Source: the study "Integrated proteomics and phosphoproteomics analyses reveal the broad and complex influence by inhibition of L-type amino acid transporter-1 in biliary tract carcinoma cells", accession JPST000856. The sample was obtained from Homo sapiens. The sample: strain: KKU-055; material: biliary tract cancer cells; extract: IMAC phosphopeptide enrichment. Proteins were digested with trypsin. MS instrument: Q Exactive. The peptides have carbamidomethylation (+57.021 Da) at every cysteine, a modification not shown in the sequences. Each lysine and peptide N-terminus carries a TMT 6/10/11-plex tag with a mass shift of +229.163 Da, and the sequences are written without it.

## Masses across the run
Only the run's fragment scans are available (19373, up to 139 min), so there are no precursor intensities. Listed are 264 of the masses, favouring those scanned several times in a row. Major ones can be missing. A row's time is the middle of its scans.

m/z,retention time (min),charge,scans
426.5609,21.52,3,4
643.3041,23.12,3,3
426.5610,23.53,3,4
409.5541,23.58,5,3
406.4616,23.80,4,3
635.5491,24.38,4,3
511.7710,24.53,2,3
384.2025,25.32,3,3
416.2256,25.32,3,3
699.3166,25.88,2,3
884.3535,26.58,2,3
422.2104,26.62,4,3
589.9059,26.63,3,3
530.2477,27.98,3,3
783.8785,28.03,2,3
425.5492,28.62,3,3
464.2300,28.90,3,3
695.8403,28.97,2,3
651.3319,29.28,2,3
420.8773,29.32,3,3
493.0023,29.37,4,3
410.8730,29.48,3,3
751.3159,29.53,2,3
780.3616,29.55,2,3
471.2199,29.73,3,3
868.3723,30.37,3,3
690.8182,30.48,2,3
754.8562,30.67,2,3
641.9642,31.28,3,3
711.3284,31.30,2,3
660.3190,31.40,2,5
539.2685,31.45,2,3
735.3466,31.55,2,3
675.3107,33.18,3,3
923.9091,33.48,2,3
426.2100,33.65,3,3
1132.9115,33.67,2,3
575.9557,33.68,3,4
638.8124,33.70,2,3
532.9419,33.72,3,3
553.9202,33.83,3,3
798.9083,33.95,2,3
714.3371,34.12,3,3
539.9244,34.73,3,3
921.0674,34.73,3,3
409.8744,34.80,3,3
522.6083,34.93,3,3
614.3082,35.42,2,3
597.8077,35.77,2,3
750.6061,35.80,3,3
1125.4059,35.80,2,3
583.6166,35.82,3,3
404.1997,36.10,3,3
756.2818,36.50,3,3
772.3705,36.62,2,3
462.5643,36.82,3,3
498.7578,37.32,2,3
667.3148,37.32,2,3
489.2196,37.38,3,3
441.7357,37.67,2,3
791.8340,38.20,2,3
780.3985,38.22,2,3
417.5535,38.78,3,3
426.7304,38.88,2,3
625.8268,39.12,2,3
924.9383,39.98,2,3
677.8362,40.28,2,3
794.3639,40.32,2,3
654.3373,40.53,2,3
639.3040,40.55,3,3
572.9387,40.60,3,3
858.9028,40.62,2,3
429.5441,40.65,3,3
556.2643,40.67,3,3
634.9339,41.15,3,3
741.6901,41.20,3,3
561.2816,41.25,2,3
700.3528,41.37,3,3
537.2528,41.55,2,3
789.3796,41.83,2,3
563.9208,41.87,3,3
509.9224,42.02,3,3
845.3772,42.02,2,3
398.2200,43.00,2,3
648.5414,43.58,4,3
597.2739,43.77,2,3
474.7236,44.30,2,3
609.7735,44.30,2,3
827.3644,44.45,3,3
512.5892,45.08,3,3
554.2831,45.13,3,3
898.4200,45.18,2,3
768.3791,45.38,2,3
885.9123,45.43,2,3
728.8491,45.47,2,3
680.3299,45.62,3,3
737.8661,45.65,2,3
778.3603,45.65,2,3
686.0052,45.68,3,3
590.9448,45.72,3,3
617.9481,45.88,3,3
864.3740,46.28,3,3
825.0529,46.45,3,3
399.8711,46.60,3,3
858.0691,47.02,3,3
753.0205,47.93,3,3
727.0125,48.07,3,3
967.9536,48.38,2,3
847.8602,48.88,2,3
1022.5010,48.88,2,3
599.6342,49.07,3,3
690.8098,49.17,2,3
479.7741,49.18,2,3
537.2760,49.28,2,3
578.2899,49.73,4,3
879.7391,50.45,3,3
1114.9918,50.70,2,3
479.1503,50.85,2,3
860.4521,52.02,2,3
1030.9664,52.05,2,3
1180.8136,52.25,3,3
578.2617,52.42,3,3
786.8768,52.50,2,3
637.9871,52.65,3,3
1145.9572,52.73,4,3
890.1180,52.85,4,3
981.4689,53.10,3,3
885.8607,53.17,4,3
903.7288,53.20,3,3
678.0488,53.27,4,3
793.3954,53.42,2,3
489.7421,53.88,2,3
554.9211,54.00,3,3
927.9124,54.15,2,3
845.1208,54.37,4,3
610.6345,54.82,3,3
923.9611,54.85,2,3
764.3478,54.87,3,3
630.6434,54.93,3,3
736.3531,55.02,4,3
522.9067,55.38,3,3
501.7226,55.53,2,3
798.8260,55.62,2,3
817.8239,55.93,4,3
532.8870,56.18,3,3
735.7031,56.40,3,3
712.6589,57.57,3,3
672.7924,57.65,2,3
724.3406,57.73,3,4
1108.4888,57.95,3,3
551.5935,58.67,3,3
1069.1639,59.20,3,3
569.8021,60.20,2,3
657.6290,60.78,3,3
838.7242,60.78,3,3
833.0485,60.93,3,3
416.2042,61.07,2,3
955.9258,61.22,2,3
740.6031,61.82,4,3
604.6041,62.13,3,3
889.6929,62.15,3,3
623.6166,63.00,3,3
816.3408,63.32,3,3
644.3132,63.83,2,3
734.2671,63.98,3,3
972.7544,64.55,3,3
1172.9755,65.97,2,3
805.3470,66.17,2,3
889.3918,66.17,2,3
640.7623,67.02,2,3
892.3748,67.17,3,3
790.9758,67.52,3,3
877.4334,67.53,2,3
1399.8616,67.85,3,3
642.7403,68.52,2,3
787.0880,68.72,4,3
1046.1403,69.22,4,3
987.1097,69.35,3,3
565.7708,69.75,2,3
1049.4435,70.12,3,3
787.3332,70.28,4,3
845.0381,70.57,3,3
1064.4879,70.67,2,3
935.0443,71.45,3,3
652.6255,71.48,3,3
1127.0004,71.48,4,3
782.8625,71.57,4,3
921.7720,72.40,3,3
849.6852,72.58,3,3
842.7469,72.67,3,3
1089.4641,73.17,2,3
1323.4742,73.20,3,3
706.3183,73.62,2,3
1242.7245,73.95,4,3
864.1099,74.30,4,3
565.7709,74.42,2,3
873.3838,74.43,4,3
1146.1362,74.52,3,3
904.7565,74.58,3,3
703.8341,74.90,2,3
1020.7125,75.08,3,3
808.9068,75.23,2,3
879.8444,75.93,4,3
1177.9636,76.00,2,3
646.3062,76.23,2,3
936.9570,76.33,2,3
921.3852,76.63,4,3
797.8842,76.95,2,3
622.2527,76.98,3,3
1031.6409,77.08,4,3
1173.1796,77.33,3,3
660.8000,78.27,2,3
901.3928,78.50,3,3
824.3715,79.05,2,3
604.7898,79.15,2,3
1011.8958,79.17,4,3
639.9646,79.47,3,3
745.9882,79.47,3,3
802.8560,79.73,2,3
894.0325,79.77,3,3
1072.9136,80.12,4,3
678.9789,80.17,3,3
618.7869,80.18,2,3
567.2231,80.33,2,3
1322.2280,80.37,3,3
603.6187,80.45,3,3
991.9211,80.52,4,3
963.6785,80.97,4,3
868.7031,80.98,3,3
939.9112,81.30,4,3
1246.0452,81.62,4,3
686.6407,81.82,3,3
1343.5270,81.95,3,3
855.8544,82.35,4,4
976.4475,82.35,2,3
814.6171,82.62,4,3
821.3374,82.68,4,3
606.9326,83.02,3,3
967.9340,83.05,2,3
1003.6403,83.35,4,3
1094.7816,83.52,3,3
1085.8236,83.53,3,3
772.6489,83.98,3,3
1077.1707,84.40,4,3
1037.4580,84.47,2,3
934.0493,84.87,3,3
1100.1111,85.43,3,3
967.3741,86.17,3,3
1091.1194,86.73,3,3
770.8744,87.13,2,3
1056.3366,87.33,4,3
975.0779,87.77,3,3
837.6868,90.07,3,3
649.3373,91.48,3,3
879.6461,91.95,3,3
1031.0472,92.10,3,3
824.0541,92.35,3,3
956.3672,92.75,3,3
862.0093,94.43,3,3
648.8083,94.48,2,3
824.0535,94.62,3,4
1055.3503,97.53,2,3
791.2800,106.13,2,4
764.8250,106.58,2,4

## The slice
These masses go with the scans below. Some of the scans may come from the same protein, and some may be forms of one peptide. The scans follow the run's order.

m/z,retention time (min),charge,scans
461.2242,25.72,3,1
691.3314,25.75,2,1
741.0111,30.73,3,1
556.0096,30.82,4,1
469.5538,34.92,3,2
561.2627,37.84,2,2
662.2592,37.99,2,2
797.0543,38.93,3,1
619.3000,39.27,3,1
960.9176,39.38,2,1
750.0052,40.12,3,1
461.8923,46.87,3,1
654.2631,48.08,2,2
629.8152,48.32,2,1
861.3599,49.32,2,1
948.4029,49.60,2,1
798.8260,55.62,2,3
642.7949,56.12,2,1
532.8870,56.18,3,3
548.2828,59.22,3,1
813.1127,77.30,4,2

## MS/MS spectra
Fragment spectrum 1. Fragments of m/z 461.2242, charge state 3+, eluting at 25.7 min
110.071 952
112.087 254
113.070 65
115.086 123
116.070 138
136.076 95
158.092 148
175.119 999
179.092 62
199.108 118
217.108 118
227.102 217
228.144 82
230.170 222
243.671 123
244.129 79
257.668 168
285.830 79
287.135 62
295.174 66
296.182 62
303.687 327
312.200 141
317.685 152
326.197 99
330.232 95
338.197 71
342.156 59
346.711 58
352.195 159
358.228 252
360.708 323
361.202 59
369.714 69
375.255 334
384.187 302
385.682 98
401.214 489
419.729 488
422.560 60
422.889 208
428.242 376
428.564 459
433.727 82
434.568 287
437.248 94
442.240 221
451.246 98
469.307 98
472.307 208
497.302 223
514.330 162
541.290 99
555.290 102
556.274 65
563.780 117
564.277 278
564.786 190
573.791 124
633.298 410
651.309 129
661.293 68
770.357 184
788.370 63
Best candidate: QRHS[Phospho]YPER - 99%
Source protein: GTPase-activating protein and VPS9 domain-containing protein 1 (GAPVD1, Q14C86)
Interpreted peaks: y1 +R (175.119), y3 +PE (401.214), y4 +Y (564.277), b1 +Q (358.228), b2 +R (514.330), b2^2 (257.668), b3^2 +H (326.197), y1-NH3 (158.092), y2-NH3 (287.135), y3-NH3 (384.187), y5-H3PO4 (633.298), y6-H3PO4 (770.357), y6-H3PO4^2 (385.682), b2-NH3 (497.302), b3-NH3^2 (317.685), b4-H3PO4^2 (360.708), b5-H3PO4^2 (442.240), b7-H3PO4^2 (555.290), a1 (330.232), p-H3PO4^3 (428.564), int PE-CO (199.108), int PE (227.102), imm(H) (110.071), imm(R-NH3) (112.087), imm(Y) (136.076), tag ion (230.170)

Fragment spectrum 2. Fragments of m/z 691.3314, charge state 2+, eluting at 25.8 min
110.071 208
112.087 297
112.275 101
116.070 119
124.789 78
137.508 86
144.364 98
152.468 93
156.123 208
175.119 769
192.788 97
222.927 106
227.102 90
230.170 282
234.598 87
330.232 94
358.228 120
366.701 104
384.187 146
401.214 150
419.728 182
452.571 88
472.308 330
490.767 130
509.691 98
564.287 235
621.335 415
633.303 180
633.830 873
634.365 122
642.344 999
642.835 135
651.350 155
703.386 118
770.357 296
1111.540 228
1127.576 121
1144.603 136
Same neutral mass as scan 1, in a different charge state and at about the same time. Recurring here: that scan's b1, y1, y3 and y4.
Best candidate: QRHS[Phospho]YPER - 99%
Source protein: GTPase-activating protein and VPS9 domain-containing protein 1 (GAPVD1, Q14C86)
Interpreted peaks: y1 +R (175.119), y3 +PE (401.214), y4 +Y (564.287), b1 +Q (358.228), y3-NH3 (384.187), y5-H3PO4 (633.303), y6-H3PO4 (770.357), b3-NH3 (634.365), b6-H3PO4^2 (490.767), a1 (330.232), p-H3PO4^2 (642.344), int PE (227.102), imm(H) (110.071), imm(R-NH3) (112.087), tag ion (230.170)

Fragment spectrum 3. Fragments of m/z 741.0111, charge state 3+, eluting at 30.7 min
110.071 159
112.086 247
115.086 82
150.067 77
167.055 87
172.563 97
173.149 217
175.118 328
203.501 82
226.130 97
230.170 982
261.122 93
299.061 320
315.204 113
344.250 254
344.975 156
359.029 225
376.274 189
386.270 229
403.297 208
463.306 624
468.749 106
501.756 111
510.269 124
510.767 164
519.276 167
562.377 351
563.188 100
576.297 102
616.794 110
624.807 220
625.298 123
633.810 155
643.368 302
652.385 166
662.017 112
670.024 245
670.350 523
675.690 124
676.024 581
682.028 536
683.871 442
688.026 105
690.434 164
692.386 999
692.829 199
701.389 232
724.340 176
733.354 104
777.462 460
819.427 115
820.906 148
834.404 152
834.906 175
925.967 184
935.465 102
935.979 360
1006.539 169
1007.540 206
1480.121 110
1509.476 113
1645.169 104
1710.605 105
Best candidate: RSRSHS[Phospho]DNDS[Phospho]QVSK - 90%; RSRS[Phospho]HSDNDS[Phospho]QVSK - 5%
Source protein: a variant or close relative of Serine/arginine-rich splicing factor 10 (SRSF10, O75494)
Interpreted peaks (top candidate): y1 +K (376.274), y2 +S (463.306), y3 +V (562.377), y4 +Q (690.434), b1 +R (386.270), b3^2 +SR (315.204), b7-H3PO4^2 (519.276), b8-H3PO4^2 (576.297), b9-H3PO4^2 (633.810), imm(H) (110.071), imm(R-NH3) (112.086), tag ion (230.170)

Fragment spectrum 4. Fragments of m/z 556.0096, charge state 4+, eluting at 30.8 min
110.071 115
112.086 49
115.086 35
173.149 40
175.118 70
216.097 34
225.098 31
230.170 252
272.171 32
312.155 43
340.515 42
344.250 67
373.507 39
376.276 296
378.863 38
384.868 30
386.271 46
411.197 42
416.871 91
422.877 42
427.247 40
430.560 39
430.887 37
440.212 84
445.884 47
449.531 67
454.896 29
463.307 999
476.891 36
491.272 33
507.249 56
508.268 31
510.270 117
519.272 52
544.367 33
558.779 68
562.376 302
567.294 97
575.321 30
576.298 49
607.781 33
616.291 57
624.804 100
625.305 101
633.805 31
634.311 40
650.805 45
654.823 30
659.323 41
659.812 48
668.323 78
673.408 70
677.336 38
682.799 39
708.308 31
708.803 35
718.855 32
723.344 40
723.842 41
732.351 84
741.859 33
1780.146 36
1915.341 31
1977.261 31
Same neutral mass as scan 3, at another charge and at about the same time. Shared peaks include that scan's b1, y1, y2 and y3.
Best candidate: RSRSHS[Phospho]DNDS[Phospho]QVSK - 80%; RSRS[Phospho]HSDNDS[Phospho]QVSK - 10%; RS[Phospho]RSHSDNDS[Phospho]QVSK - 5%
Source protein: a variant or close relative of Serine/arginine-rich splicing factor 10 (SRSF10, O75494)
Interpreted peaks (top candidate): y1 +K (376.276), y2 +S (463.307), y3 +V (562.376), b1 +R (386.271), b5^2 (427.247), b9^2 (682.799), y3-H2O (544.367), y4-NH3 (673.408), b7-H3PO4^2 (519.272), b8-H3PO4^2 (576.298), b9-H3PO4^2 (633.805), int SH (225.098), imm(H) (110.071), imm(R-NH3) (112.086), tag ion (230.170), b9-H3PO4^2 iso1 (634.311)

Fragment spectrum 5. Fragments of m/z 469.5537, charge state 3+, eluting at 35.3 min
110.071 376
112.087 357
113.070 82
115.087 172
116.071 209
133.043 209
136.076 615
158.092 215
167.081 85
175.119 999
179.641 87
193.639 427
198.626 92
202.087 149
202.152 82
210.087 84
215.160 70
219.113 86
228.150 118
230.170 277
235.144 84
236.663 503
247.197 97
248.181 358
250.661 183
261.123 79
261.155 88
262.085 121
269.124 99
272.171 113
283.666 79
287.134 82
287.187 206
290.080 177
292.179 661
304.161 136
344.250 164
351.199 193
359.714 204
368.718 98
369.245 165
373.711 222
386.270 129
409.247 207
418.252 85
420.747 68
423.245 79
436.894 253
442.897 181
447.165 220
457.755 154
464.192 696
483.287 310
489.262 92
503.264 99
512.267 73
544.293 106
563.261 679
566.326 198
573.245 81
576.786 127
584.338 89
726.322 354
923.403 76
Best candidate: RNT[Phospho]YVCER - 99%
Source protein: Serine/threonine-protein kinase MARK1 (MARK1, Q9P0L2)
Interpreted peaks: y1 +R (175.119), y2 +E (304.161), y3 +C (464.192), y4 +V (563.261), y5 +Y (726.322), b1 +R (386.270), b1^2 (193.639), b2^2 +N (250.661), y1-NH3 (158.092), y2-NH3 (287.134), y3-NH3 (447.165), y7-H3PO4 (923.403), b2-NH3 (483.287), b3-H3PO4^2 (292.179), b4-H3PO4^2 (373.711), b5-H3PO4^2 (423.245), b6-H3PO4^2 (503.264), p-H3PO4^3 (436.894), int CE-CO (262.085), int CE (290.080), imm(R-NH3) (112.087), imm(C(cam)) (133.043), imm(Y) (136.076), tag ion (230.170)

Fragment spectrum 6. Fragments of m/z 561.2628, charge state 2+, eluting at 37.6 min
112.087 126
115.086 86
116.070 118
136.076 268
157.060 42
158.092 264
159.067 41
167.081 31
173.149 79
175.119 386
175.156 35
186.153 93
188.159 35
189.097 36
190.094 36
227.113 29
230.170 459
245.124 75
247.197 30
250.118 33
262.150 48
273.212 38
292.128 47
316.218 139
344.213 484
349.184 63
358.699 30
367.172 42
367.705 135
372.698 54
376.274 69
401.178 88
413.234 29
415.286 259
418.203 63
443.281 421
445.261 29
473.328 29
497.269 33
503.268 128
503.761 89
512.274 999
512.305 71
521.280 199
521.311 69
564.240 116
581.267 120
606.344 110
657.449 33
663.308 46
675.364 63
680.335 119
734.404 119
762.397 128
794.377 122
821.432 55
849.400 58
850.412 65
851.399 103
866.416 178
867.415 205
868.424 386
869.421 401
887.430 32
Best candidate: NVYS[Phospho]SSR - 95%
Source protein: Serine/arginine-rich splicing factor 10 (SRSF10, O75494)
Interpreted peaks: y1 +R (175.119), y2 +S (262.150), y3 +S (349.184), b1 +N (344.213), b2 +V (443.281), b3 +Y (606.344), y1-NH3 (158.092), y2-NH3 (245.124), y4-H3PO4 (418.203), y5-H3PO4 (581.267), y6-H3PO4 (680.335), b4-H3PO4 (675.364), b5-H3PO4 (762.397), a1 (316.218), a2 (415.286), p-H3PO4^2 (512.274), imm(R-NH3) (112.087), imm(Y) (136.076), tag ion (230.170)

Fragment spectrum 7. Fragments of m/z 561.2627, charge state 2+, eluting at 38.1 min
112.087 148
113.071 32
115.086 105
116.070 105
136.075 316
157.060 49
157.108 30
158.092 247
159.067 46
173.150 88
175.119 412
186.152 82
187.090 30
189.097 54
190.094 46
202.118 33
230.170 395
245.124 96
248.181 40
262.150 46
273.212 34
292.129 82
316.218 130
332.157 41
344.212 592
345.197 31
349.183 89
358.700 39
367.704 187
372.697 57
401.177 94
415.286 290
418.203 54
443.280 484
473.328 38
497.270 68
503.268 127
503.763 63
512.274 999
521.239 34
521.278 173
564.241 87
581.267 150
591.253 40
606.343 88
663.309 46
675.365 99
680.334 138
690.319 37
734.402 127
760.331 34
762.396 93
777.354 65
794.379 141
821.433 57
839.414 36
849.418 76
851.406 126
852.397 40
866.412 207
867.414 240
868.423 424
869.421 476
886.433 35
The same precursor as scan 6. Recurring here: that scan's b1, b2, b3, y1, y2 and y3.
Best candidate: NVYS[Phospho]SSR - 98%
Source protein: Serine/arginine-rich splicing factor 10 (SRSF10, O75494)
Interpreted peaks: y1 +R (175.119), y2 +S (262.150), y3 +S (349.183), b1 +N (344.212), b2 +V (443.280), b3 +Y (606.343), y1-H2O (157.108), y1-NH3 (158.092), y2-NH3 (245.124), y3-NH3 (332.157), y4-H3PO4 (418.203), y5-H3PO4 (581.267), y6-H3PO4 (680.334), b4-H3PO4 (675.365), b5-H3PO4 (762.396), a1 (316.218), a2 (415.286), p-H3PO4^2 (512.274), imm(R-NH3) (112.087), imm(Y) (136.075), tag ion (230.170)

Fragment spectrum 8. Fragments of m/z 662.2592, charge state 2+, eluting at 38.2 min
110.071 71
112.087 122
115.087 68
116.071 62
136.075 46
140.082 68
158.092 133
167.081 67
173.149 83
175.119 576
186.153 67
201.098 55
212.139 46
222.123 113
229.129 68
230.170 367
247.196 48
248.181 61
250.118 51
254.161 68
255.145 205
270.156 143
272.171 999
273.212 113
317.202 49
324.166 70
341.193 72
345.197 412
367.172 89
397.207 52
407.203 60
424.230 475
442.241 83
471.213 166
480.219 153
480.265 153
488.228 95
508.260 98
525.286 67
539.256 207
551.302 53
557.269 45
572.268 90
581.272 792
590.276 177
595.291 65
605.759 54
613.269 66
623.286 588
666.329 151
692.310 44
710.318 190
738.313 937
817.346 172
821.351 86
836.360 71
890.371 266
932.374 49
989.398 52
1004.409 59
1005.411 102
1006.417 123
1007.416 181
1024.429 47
Best candidate: DYDDM[Oxidation]S[Phospho]PR - 99%
Source protein: Heterogeneous nuclear ribonucleoprotein K (HNRNPK, P61978)
Interpreted peaks: y1 +R (175.119), y2 +P (272.171), b1 +D (345.197), b2 +Y (508.260), b3 +D (623.286), b4 +D (738.313), y1-NH3 (158.092), y2-H2O (254.161), y2-NH3 (255.145), y3-H3PO4 (341.193), y4-H3PO4 (488.228), b5-CH4SO (821.351), a1 (317.202), a2 (480.265), a3 (595.291), a4 (710.318), p-H3PO4^2 (613.269), imm(R-NH3) (112.087), imm(Y) (136.075), tag ion (230.170)

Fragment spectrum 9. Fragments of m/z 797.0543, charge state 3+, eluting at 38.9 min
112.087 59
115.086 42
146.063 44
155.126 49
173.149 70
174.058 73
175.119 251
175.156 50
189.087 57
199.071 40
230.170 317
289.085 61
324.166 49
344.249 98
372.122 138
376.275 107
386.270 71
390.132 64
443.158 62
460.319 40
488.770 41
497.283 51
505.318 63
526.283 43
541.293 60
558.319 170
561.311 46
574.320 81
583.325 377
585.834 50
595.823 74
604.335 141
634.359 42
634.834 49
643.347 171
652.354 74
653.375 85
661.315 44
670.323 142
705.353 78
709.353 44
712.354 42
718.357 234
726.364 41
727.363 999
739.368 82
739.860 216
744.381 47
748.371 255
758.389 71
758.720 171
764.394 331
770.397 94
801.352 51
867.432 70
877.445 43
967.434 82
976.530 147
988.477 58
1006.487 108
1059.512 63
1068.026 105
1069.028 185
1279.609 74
Best candidate: RGDGEKS[Phospho]DEENEEK - 99%
Source protein: DNA-directed RNA polymerase III subunit RPC7 (POLR3G, O15318)
Interpreted peaks: y1 +K (376.275), y2 +E (505.318), y3 +E (634.359), y5 +EN (877.445), y6 +E (1006.487), b1 +R (386.270), b3 +GD (558.319), b5 +GE (744.381), y6-H2O (988.477), y11-H3PO4^2 (867.432), b3-NH3 (541.293), b5-NH3 (727.363), b7-H3PO4^2 (585.834), b8-H3PO4^2 (643.347), p-H3PO4^3 (764.394), imm(R-NH3) (112.087), tag ion (230.170)

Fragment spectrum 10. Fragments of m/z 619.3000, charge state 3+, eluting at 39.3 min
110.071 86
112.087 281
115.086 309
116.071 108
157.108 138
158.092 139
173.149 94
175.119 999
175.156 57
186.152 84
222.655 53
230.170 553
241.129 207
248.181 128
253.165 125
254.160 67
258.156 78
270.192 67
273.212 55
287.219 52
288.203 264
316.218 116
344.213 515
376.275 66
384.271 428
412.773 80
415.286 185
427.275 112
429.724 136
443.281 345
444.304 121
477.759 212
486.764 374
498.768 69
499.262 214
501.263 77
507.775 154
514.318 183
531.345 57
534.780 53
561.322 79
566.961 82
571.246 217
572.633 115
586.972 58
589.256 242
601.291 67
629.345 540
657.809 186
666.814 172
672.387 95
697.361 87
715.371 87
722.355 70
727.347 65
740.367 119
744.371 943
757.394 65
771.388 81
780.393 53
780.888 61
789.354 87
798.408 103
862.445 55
Best candidate: NVADDTRS[Phospho]EDLRR - 90%; NVADDT[Phospho]RSEDLRR - 10%
Source protein: Serine/arginine-rich splicing factor 10 (SRSF10, O75494)
Interpreted peaks (top candidate): y1 +R (175.119), y3 +LR (444.304), y3^2 (222.655), b1 +N (344.213), b2 +V (443.281), b3 +A (514.318), b4 +D (629.345), b5 +D (744.371), b7^2 +TR (501.263), y1-H2O (157.108), y1-NH3 (158.092), y3-NH3 (427.275), y6-H3PO4 (757.394), y8-H3PO4^2 (507.775), b5-NH3 (727.347), b10-H3PO4^2 (657.809), a1 (316.218), a2 (415.286), int TR (258.156), int LR (270.192), imm(R-NH3) (112.087), tag ion (230.170)

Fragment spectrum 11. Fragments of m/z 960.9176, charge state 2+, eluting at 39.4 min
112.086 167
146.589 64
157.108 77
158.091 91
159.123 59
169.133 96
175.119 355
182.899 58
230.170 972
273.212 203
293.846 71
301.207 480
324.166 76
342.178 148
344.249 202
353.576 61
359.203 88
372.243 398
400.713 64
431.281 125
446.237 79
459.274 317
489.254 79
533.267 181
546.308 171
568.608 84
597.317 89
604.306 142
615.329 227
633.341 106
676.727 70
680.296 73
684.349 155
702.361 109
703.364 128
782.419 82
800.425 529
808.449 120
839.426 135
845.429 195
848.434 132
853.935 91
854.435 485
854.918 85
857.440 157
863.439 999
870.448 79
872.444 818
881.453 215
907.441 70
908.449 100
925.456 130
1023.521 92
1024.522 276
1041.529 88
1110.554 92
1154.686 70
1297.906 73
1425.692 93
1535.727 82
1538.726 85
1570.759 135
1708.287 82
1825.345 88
Best candidate: AASSSS[Phospho]PGS[Phospho]PVASSPSR - 60%; AASSS[Phospho]SPGS[Phospho]PVASSPSR - 30%; AASSS[Phospho]S[Phospho]PGSPVASSPSR - 10%
Source protein: Golgi-specific brefeldin A-resistance guanine nucleotide exchange factor 1 (GBF1, Q92538)
Interpreted peaks (top candidate): y1 +R (175.119), y3 +PS (359.203), y4 +S (446.237), y5 +S (533.267), y6 +A (604.306), y8 +PV (800.425), y8^2 (400.713), b1 +A (301.207), b2 +A (372.243), b3 +S (459.274), b4 +S (546.308), b5 +S (633.341), y1-H2O (157.108), y1-NH3 (158.091), y3-NH3 (342.178), y8-H2O (782.419), y11-H3PO4 (1023.521), b5-H2O (615.329), b6-H3PO4 (702.361), a1 (273.212), a2 (344.249), a3 (431.281), imm(R-NH3) (112.086), tag ion (230.170)

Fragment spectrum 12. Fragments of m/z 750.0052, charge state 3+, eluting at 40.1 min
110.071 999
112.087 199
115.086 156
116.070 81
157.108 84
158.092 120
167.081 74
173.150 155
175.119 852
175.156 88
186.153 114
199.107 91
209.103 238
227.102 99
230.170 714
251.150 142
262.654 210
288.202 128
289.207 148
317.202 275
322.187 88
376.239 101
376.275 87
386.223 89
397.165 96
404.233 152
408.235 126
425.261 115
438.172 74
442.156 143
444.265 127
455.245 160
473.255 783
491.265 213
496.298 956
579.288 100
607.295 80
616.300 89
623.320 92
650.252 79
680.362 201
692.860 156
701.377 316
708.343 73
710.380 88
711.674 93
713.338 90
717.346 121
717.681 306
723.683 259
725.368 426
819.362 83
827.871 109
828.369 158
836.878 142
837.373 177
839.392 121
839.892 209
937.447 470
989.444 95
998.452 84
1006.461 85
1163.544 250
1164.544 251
Best candidate: SSS[Phospho]PCRTPEPDNDAHLR - 70%; SSSPCRT[Phospho]PEPDNDAHLR - 30%
Source protein: Ubiquitin carboxyl-terminal hydrolase 20 (USP20, Q9Y2K6)
Interpreted peaks (top candidate): y1 +R (175.119), y2 +L (288.202), y3 +H (425.261), y4 +A (496.298), y6 +ND (725.368), y8 +PD (937.447), y10 +PE (1163.544), y14^2 (839.392), b1 +S (317.202), b2 +S (404.233), y1-H2O (157.108), y1-NH3 (158.092), y3-NH3 (408.235), y6-NH3 (708.343), b2-H2O (386.223), b3-H3PO4 (473.255), b9-H3PO4^2 (607.295), b11-H3PO4^2 (713.338), b13-H3PO4^2 (827.871), a1 (289.207), a2 (376.239), p-H3PO4^3 (717.346), int TP (199.107), int AH (209.103), int PE (227.102), int HL (251.150), int AHL (322.187), int NDAH (438.172), int PDND (442.156), int PDNDAH (650.252), imm(H) (110.071), imm(R-NH3) (112.087), tag ion (230.170), p-H3PO4^3 iso1 (717.681), b13-H3PO4^2 iso1 (828.369), y14^2 iso1 (839.892), y10 iso1 (1164.544)

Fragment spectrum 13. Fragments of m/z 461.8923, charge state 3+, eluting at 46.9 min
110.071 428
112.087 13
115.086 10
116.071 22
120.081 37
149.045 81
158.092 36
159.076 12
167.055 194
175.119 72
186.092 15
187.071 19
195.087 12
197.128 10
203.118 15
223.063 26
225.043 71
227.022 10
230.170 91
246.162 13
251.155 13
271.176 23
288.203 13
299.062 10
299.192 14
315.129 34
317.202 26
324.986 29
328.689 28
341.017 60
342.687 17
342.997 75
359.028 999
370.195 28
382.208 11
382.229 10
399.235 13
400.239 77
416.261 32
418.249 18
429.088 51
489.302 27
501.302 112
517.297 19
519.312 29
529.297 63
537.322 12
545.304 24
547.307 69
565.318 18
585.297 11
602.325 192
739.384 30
Best candidate: ST[Phospho]FHGEQLR - 85%; S[Phospho]TFHGEQLR - 15%
Source protein: Serine/threonine-protein kinase MARK1 (MARK1, Q9P0L2)
Interpreted peaks (top candidate): y1 +R (175.119), y2 +L (288.203), y3 +Q (416.261), y4 +E (545.304), y5 +G (602.325), y6 +H (739.384), y6^2 (370.195), b1 +S (317.202), y1-NH3 (158.092), y2-NH3 (271.176), y3-NH3 (399.235), y5-NH3 (585.297), b2-H3PO4 (400.239), b3-H3PO4 (547.307), b4-H3PO4^2 (342.687), int GEQ (315.129), imm(H) (110.071), imm(R-NH3) (112.087), imm(F) (120.081), tag ion (230.170)

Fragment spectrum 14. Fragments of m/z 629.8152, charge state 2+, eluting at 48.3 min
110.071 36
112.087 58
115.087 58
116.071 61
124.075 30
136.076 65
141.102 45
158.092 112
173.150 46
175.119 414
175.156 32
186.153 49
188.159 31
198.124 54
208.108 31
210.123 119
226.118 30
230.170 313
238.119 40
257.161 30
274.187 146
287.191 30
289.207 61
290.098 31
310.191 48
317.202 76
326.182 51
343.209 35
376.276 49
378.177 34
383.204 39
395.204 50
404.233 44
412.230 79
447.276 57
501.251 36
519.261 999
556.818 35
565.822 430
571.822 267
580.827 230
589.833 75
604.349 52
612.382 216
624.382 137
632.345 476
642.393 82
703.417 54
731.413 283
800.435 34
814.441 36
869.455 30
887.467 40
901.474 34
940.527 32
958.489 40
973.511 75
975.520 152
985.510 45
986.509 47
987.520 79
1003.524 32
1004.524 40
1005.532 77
Best candidate: SSDIVSS[Phospho]VR - 80%; SSDIVS[Phospho]SVR - 15%
Source protein: GTPase-activating protein and VPS9 domain-containing protein 1 (GAPVD1, Q14C86)
Interpreted peaks (top candidate): y1 +R (175.119), y2 +V (274.187), b1 +S (317.202), b2 +S (404.233), b3 +D (519.261), b4 +I (632.345), b5 +V (731.413), y1-NH3 (158.092), y2-NH3 (257.161), y3-H3PO4 (343.209), y6-H3PO4 (642.393), b3-H2O (501.251), b6-H2O (800.435), b7-H3PO4 (887.467), a1 (289.207), a4 (604.349), a5 (703.417), p-H3PO4^2 (580.827), imm(R-NH3) (112.087), tag ion (230.170)

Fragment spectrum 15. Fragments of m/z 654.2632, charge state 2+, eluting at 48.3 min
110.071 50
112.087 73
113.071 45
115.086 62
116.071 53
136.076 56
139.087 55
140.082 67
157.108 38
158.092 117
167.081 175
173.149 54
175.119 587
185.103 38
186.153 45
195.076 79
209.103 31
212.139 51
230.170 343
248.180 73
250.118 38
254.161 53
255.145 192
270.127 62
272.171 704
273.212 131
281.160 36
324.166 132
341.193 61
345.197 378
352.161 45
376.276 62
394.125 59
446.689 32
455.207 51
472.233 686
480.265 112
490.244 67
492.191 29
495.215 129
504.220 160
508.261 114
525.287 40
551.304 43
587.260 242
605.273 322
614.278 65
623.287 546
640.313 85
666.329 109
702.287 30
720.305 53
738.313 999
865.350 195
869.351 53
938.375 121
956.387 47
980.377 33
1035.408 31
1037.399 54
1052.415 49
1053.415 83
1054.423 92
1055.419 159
Relative to scan 8, the neutral mass is about 15.99 Da lighter. Shared peaks include scan 8's b1, b2, b3, b4, y1 and y2.
Best candidate: DYDDMS[Phospho]PR - 99%
Source protein: Heterogeneous nuclear ribonucleoprotein K (HNRNPK, P61978)
Interpreted peaks: y1 +R (175.119), y2 +P (272.171), b1 +D (345.197), b2 +Y (508.261), b3 +D (623.287), b4 +D (738.313), b5 +M (869.351), y1-H2O (157.108), y1-NH3 (158.092), y2-H2O (254.161), y2-NH3 (255.145), y3-H3PO4 (341.193), y4-H3PO4 (472.233), y5-H3PO4 (587.260), y6-H3PO4 (702.287), y7-H3PO4 (865.350), b4-H2O (720.305), b6-H3PO4 (938.375), a2 (480.265), p-H3PO4^2 (605.273), int YDD (394.125), imm(R-NH3) (112.087), imm(Y) (136.076), tag ion (230.170)

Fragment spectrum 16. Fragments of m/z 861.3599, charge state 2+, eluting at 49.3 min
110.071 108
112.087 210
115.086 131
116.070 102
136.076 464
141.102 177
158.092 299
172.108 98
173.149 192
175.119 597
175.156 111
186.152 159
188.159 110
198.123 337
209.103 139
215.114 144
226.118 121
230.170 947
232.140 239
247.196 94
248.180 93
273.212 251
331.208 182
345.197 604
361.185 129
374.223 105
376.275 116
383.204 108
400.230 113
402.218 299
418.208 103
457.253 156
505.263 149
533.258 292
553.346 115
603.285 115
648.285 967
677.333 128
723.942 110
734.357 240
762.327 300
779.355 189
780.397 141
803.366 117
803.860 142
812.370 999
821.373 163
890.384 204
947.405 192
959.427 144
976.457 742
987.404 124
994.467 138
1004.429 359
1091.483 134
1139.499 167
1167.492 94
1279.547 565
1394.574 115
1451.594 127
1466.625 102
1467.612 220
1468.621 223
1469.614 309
Best candidate: DGMDNQGGYGS[Phospho]VGR - 99%
Source protein: Heterogeneous nuclear ribonucleoprotein H3 (HNRNPH3, P31942)
Interpreted peaks: y1 +R (175.119), y2 +G (232.140), y3 +V (331.208), b1 +D (345.197), b2 +G (402.218), b3 +M (533.258), b4 +D (648.285), b5 +N (762.327), b6 +Q (890.384), b7 +G (947.405), b8 +G (1004.429), b9 +Y (1167.492), y1-NH3 (158.092), y2-NH3 (215.114), y4-H3PO4 (400.230), y5-H3PO4 (457.253), y7-H3PO4 (677.333), y8-H3PO4 (734.357), y10-H3PO4 (976.457), y11-H3PO4 (1091.483), y13-H3PO4 (1279.547), b8-NH3 (987.404), a2 (374.223), a3 (505.263), a9 (1139.499), p-H3PO4^2 (812.370), imm(R-NH3) (112.087), imm(Y) (136.076), tag ion (230.170)

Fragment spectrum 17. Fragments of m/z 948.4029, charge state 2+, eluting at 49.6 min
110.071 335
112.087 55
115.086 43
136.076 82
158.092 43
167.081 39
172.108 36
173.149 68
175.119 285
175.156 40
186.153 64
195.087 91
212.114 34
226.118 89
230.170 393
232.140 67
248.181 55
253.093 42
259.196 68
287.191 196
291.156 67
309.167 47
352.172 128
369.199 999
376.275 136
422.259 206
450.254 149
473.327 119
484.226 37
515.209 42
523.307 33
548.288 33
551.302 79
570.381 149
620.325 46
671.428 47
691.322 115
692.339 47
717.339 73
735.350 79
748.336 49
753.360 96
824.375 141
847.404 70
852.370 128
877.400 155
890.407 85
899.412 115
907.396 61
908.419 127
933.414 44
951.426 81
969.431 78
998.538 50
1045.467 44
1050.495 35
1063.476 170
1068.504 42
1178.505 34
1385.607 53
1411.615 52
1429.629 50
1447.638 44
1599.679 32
Best candidate: GYTS[Phospho]DSEVYTDHGR - 95%
Source protein: Golgi-specific brefeldin A-resistance guanine nucleotide exchange factor 1 (GBF1, Q92538)
Interpreted peaks: y1 +R (175.119), y2 +G (232.140), y3 +H (369.199), y4 +D (484.226), y6 +YT (748.336), y7 +V (847.404), y9 +SE (1063.476), y10 +D (1178.505), b1 +G (287.191), b2 +Y (450.254), b3 +T (551.302), y1-NH3 (158.092), y3-NH3 (352.172), y9-H2O (1045.467), b4-H3PO4 (620.325), b5-H3PO4 (735.350), b7-H3PO4 (951.426), b8-H3PO4 (1050.495), b11-H3PO4 (1429.629), a1 (259.196), a2 (422.259), a3 (523.307), p-H3PO4^2 (899.412), int HG (195.087), int DH (253.093), imm(H) (110.071), imm(R-NH3) (112.087), imm(Y) (136.076), tag ion (230.170)

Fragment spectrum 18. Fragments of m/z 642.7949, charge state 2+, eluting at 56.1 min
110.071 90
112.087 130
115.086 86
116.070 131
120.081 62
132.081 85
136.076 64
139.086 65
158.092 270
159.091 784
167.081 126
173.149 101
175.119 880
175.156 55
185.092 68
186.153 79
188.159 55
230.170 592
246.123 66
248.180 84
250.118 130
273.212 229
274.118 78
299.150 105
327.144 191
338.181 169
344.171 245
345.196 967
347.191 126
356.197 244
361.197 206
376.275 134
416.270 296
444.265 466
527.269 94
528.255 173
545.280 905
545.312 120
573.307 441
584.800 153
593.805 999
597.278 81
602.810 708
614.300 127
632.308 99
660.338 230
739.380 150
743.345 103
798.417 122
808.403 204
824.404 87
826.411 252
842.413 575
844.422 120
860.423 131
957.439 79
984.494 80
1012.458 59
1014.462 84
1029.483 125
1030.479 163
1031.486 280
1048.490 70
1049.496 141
Best candidate: DVES[Phospho]PSWR - 85%; DVESPS[Phospho]WR - 15%
Source protein: Isoform 3 of Unconventional myosin-Ic (MYO1C, O00159-3) (or a close relative)
Interpreted peaks (top candidate): y1 +R (175.119), y2 +W (361.197), y4 +PS (545.280), b1 +D (345.196), b2 +V (444.265), b3 +E (573.307), y1-NH3 (158.092), y2-NH3 (344.171), y4-H2O (527.269), y4-NH3 (528.255), y5-H3PO4 (614.300), y6-H3PO4 (743.345), y7-H3PO4 (842.413), b5-H3PO4 (739.380), b6-H3PO4 (826.411), a2 (416.270), a3 (545.312), p-H3PO4^2 (593.805), int PS-H2O (167.081), int PS (185.092), int SW-CO (246.123), int SW (274.118), imm(R-NH3) (112.087), imm(W) (159.091), tag ion (230.170)

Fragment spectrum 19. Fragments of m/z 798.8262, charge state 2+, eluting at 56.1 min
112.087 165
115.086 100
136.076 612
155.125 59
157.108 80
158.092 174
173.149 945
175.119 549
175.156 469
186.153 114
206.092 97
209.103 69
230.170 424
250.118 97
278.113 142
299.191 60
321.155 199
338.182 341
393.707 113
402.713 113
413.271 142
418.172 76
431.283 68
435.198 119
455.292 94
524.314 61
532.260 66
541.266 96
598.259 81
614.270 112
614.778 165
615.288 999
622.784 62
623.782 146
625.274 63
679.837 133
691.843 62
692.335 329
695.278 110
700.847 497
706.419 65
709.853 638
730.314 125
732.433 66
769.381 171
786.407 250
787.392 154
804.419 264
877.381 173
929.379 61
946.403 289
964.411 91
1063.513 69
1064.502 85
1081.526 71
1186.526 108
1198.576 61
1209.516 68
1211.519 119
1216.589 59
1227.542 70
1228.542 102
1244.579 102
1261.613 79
Best candidate: S[Phospho]RS[Phospho]FDYNYR - 99%
Source protein: Serine/arginine-rich splicing factor 10 (SRSF10, O75494)
Interpreted peaks: y1 +R (175.119), y2 +Y (338.182), y4 +YN (615.288), y5 +D (730.314), y6 +F (877.381), y1-H2O (157.108), y1-NH3 (158.092), y2-NH3 (321.155), y3-NH3 (435.198), y4-NH3 (598.259), y7-H3PO4 (946.403), b2-H3PO4 (455.292), imm(R-NH3) (112.087), imm(Y) (136.076), tag ion (230.170)

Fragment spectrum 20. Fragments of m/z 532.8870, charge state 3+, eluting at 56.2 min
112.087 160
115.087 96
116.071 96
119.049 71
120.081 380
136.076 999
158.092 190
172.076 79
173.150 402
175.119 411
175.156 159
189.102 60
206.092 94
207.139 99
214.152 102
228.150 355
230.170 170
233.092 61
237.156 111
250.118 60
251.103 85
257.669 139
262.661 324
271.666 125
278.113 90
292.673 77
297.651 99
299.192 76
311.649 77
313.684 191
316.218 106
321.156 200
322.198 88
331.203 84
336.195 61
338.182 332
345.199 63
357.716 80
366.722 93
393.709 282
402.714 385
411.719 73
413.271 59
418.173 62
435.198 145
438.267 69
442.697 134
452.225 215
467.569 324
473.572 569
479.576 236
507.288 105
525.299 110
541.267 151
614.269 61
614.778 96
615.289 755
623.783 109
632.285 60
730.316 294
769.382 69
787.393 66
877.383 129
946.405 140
The same neutral mass as scan 19, at another charge and at about the same time. The peaks in common include scan 19's y1, y2, y4, y5 and y6.
Best candidate: S[Phospho]RS[Phospho]FDYNYR - 95%
Source protein: Serine/arginine-rich splicing factor 10 (SRSF10, O75494)
Interpreted peaks: y1 +R (175.119), y2 +Y (338.182), y3 +N (452.225), y4 +Y (615.289), y5 +D (730.316), y6 +F (877.383), y1-NH3 (158.092), y2-NH3 (321.156), y3-NH3 (435.198), y7-H3PO4 (946.405), b2-H3PO4^2 (228.150), b3-H3PO4^2 (311.649), b5-H3PO4^2 (442.697), int YN-CO (250.118), int YN (278.113), imm(R-NH3) (112.087), imm(F) (120.081), imm(Y) (136.076), tag ion (230.170)

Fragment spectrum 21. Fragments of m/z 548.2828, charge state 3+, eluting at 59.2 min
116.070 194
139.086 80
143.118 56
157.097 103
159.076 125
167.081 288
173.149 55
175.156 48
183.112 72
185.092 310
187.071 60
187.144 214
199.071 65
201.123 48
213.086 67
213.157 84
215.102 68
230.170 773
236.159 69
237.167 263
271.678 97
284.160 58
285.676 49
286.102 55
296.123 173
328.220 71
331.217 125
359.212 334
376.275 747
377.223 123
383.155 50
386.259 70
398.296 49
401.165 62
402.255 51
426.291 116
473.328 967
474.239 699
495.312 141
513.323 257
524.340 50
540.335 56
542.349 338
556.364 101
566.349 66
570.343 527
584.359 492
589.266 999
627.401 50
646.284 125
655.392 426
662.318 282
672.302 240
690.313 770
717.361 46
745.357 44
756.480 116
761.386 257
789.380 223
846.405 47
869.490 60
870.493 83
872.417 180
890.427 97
Best candidate: EESSEVS[Phospho]LPK - 50%
Source protein: Ectopic P granules protein 5 homolog (EPG5, Q9HCE0), if the peptide is right
Interpreted peaks: y1 +K (376.275), y2 +P (473.328), y2^2 (237.167), b1 +E (359.212), b4 +ESS (662.318), b6 +EV (890.427), y4-H3PO4^2 (328.220), b6-H2O (872.417), a1 (331.217), tag ion (230.170)

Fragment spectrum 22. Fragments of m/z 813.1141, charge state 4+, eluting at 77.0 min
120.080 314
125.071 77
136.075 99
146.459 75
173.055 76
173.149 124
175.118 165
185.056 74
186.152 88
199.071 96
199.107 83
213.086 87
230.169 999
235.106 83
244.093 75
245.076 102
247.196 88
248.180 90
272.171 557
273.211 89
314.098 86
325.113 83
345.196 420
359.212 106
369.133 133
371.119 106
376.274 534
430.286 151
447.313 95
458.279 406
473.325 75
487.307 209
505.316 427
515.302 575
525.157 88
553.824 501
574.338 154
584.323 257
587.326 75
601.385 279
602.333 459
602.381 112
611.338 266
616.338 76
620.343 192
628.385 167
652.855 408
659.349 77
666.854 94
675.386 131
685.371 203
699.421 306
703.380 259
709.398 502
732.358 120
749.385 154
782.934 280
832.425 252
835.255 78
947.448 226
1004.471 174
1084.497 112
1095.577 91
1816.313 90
Best candidate: DLGSTEDGDGT[Phospho]DDFLT[Phospho]DKEDEK - 99%
Source protein: Surfeit locus protein 2 (SURF2, Q15527)
Interpreted peaks: y1 +K (376.274), y2 +E (505.316), y3 +D (620.343), y4 +E (749.385), y5^2 +K (553.824), y6^2 +D (611.338), b1 +D (345.196), b2 +L (458.279), b3 +G (515.302), b4 +S (602.333), b5 +T (703.380), b6 +E (832.425), b7 +D (947.448), b8 +G (1004.471), y4-NH3 (732.358), y7-H3PO4^2 (652.855), y8-H3PO4^2 (709.398), y9-H3PO4^2 (782.934), b4-H2O (584.323), b5-H2O (685.371), a2 (430.286), a3 (487.307), a4 (574.338), a5 (675.386), int DG (173.055), int ED (245.076), imm(F) (120.080), tag ion (230.169)

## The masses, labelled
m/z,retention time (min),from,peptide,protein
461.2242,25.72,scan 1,QRHS[Phospho]YPER,GAPVD1
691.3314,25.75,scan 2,QRHS[Phospho]YPER,GAPVD1
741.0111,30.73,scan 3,RSRSHS[Phospho]DNDS[Phospho]QVSK (site uncertain),a variant or close relative of SRSF10
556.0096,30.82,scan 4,RSRSHS[Phospho]DNDS[Phospho]QVSK (site uncertain),a variant or close relative of SRSF10
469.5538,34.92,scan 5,RNT[Phospho]YVCER,MARK1
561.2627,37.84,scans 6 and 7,NVYS[Phospho]SSR,SRSF10
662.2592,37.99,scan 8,DYDDM[Oxidation]S[Phospho]PR,HNRNPK
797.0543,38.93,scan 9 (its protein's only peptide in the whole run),RGDGEKS[Phospho]DEENEEK,POLR3G (rests on one peptide)
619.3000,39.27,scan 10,NVADDTRS[Phospho]EDLRR (site uncertain),SRSF10
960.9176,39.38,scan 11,AASSSS[Phospho]PGS[Phospho]PVASSPSR (site uncertain),GBF1
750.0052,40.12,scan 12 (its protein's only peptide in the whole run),SSS[Phospho]PCRTPEPDNDAHLR (site uncertain),USP20 (rests on one peptide)
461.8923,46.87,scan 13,ST[Phospho]FHGEQLR (site uncertain),MARK1
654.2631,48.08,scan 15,DYDDMS[Phospho]PR,HNRNPK
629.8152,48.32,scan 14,SSDIVSS[Phospho]VR (site uncertain),GAPVD1
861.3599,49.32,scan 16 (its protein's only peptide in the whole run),DGMDNQGGYGS[Phospho]VGR,HNRNPH3 (rests on one peptide)
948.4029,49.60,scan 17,GYTS[Phospho]DSEVYTDHGR,GBF1
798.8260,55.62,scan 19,S[Phospho]RS[Phospho]FDYNYR,SRSF10
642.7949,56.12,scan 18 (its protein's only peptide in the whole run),DVES[Phospho]PSWR (site uncertain),MYO1C (or a close relative) (rests on one peptide)
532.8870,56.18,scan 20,S[Phospho]RS[Phospho]FDYNYR,SRSF10
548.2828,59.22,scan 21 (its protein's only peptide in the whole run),EESSEVS[Phospho]LPK (uncertain),"EPG5, if the peptide is right (rests on one peptide)"
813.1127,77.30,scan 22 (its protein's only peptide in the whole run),DLGSTEDGDGT[Phospho]DDFLT[Phospho]DKEDEK,SURF2 (rests on one peptide)

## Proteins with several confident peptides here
- Scans 1, 2 and 14: 2 peptides of GTPase-activating protein and VPS9 domain-containing protein 1 (GAPVD1, Q14C86). These scans cover residues 889-896 and 902-910 of its 1478 residues.
- Scans 3, 4, 6, 7, 10, 19 and 20: 4 peptides of Serine/arginine-rich splicing factor 10 (SRSF10, O75494) or of its close relatives.
- Scans 5 and 13: 2 peptides of Serine/threonine-protein kinase MARK1 (MARK1, Q9P0L2). These scans cover residues 502-509 and 612-620 of its 795 residues.
- Scans 11 and 17: 2 peptides of Golgi-specific brefeldin A-resistance guanine nucleotide exchange factor 1 (GBF1, Q92538). These scans cover residues 1316-1329 and 1777-1793 of its 1860 residues.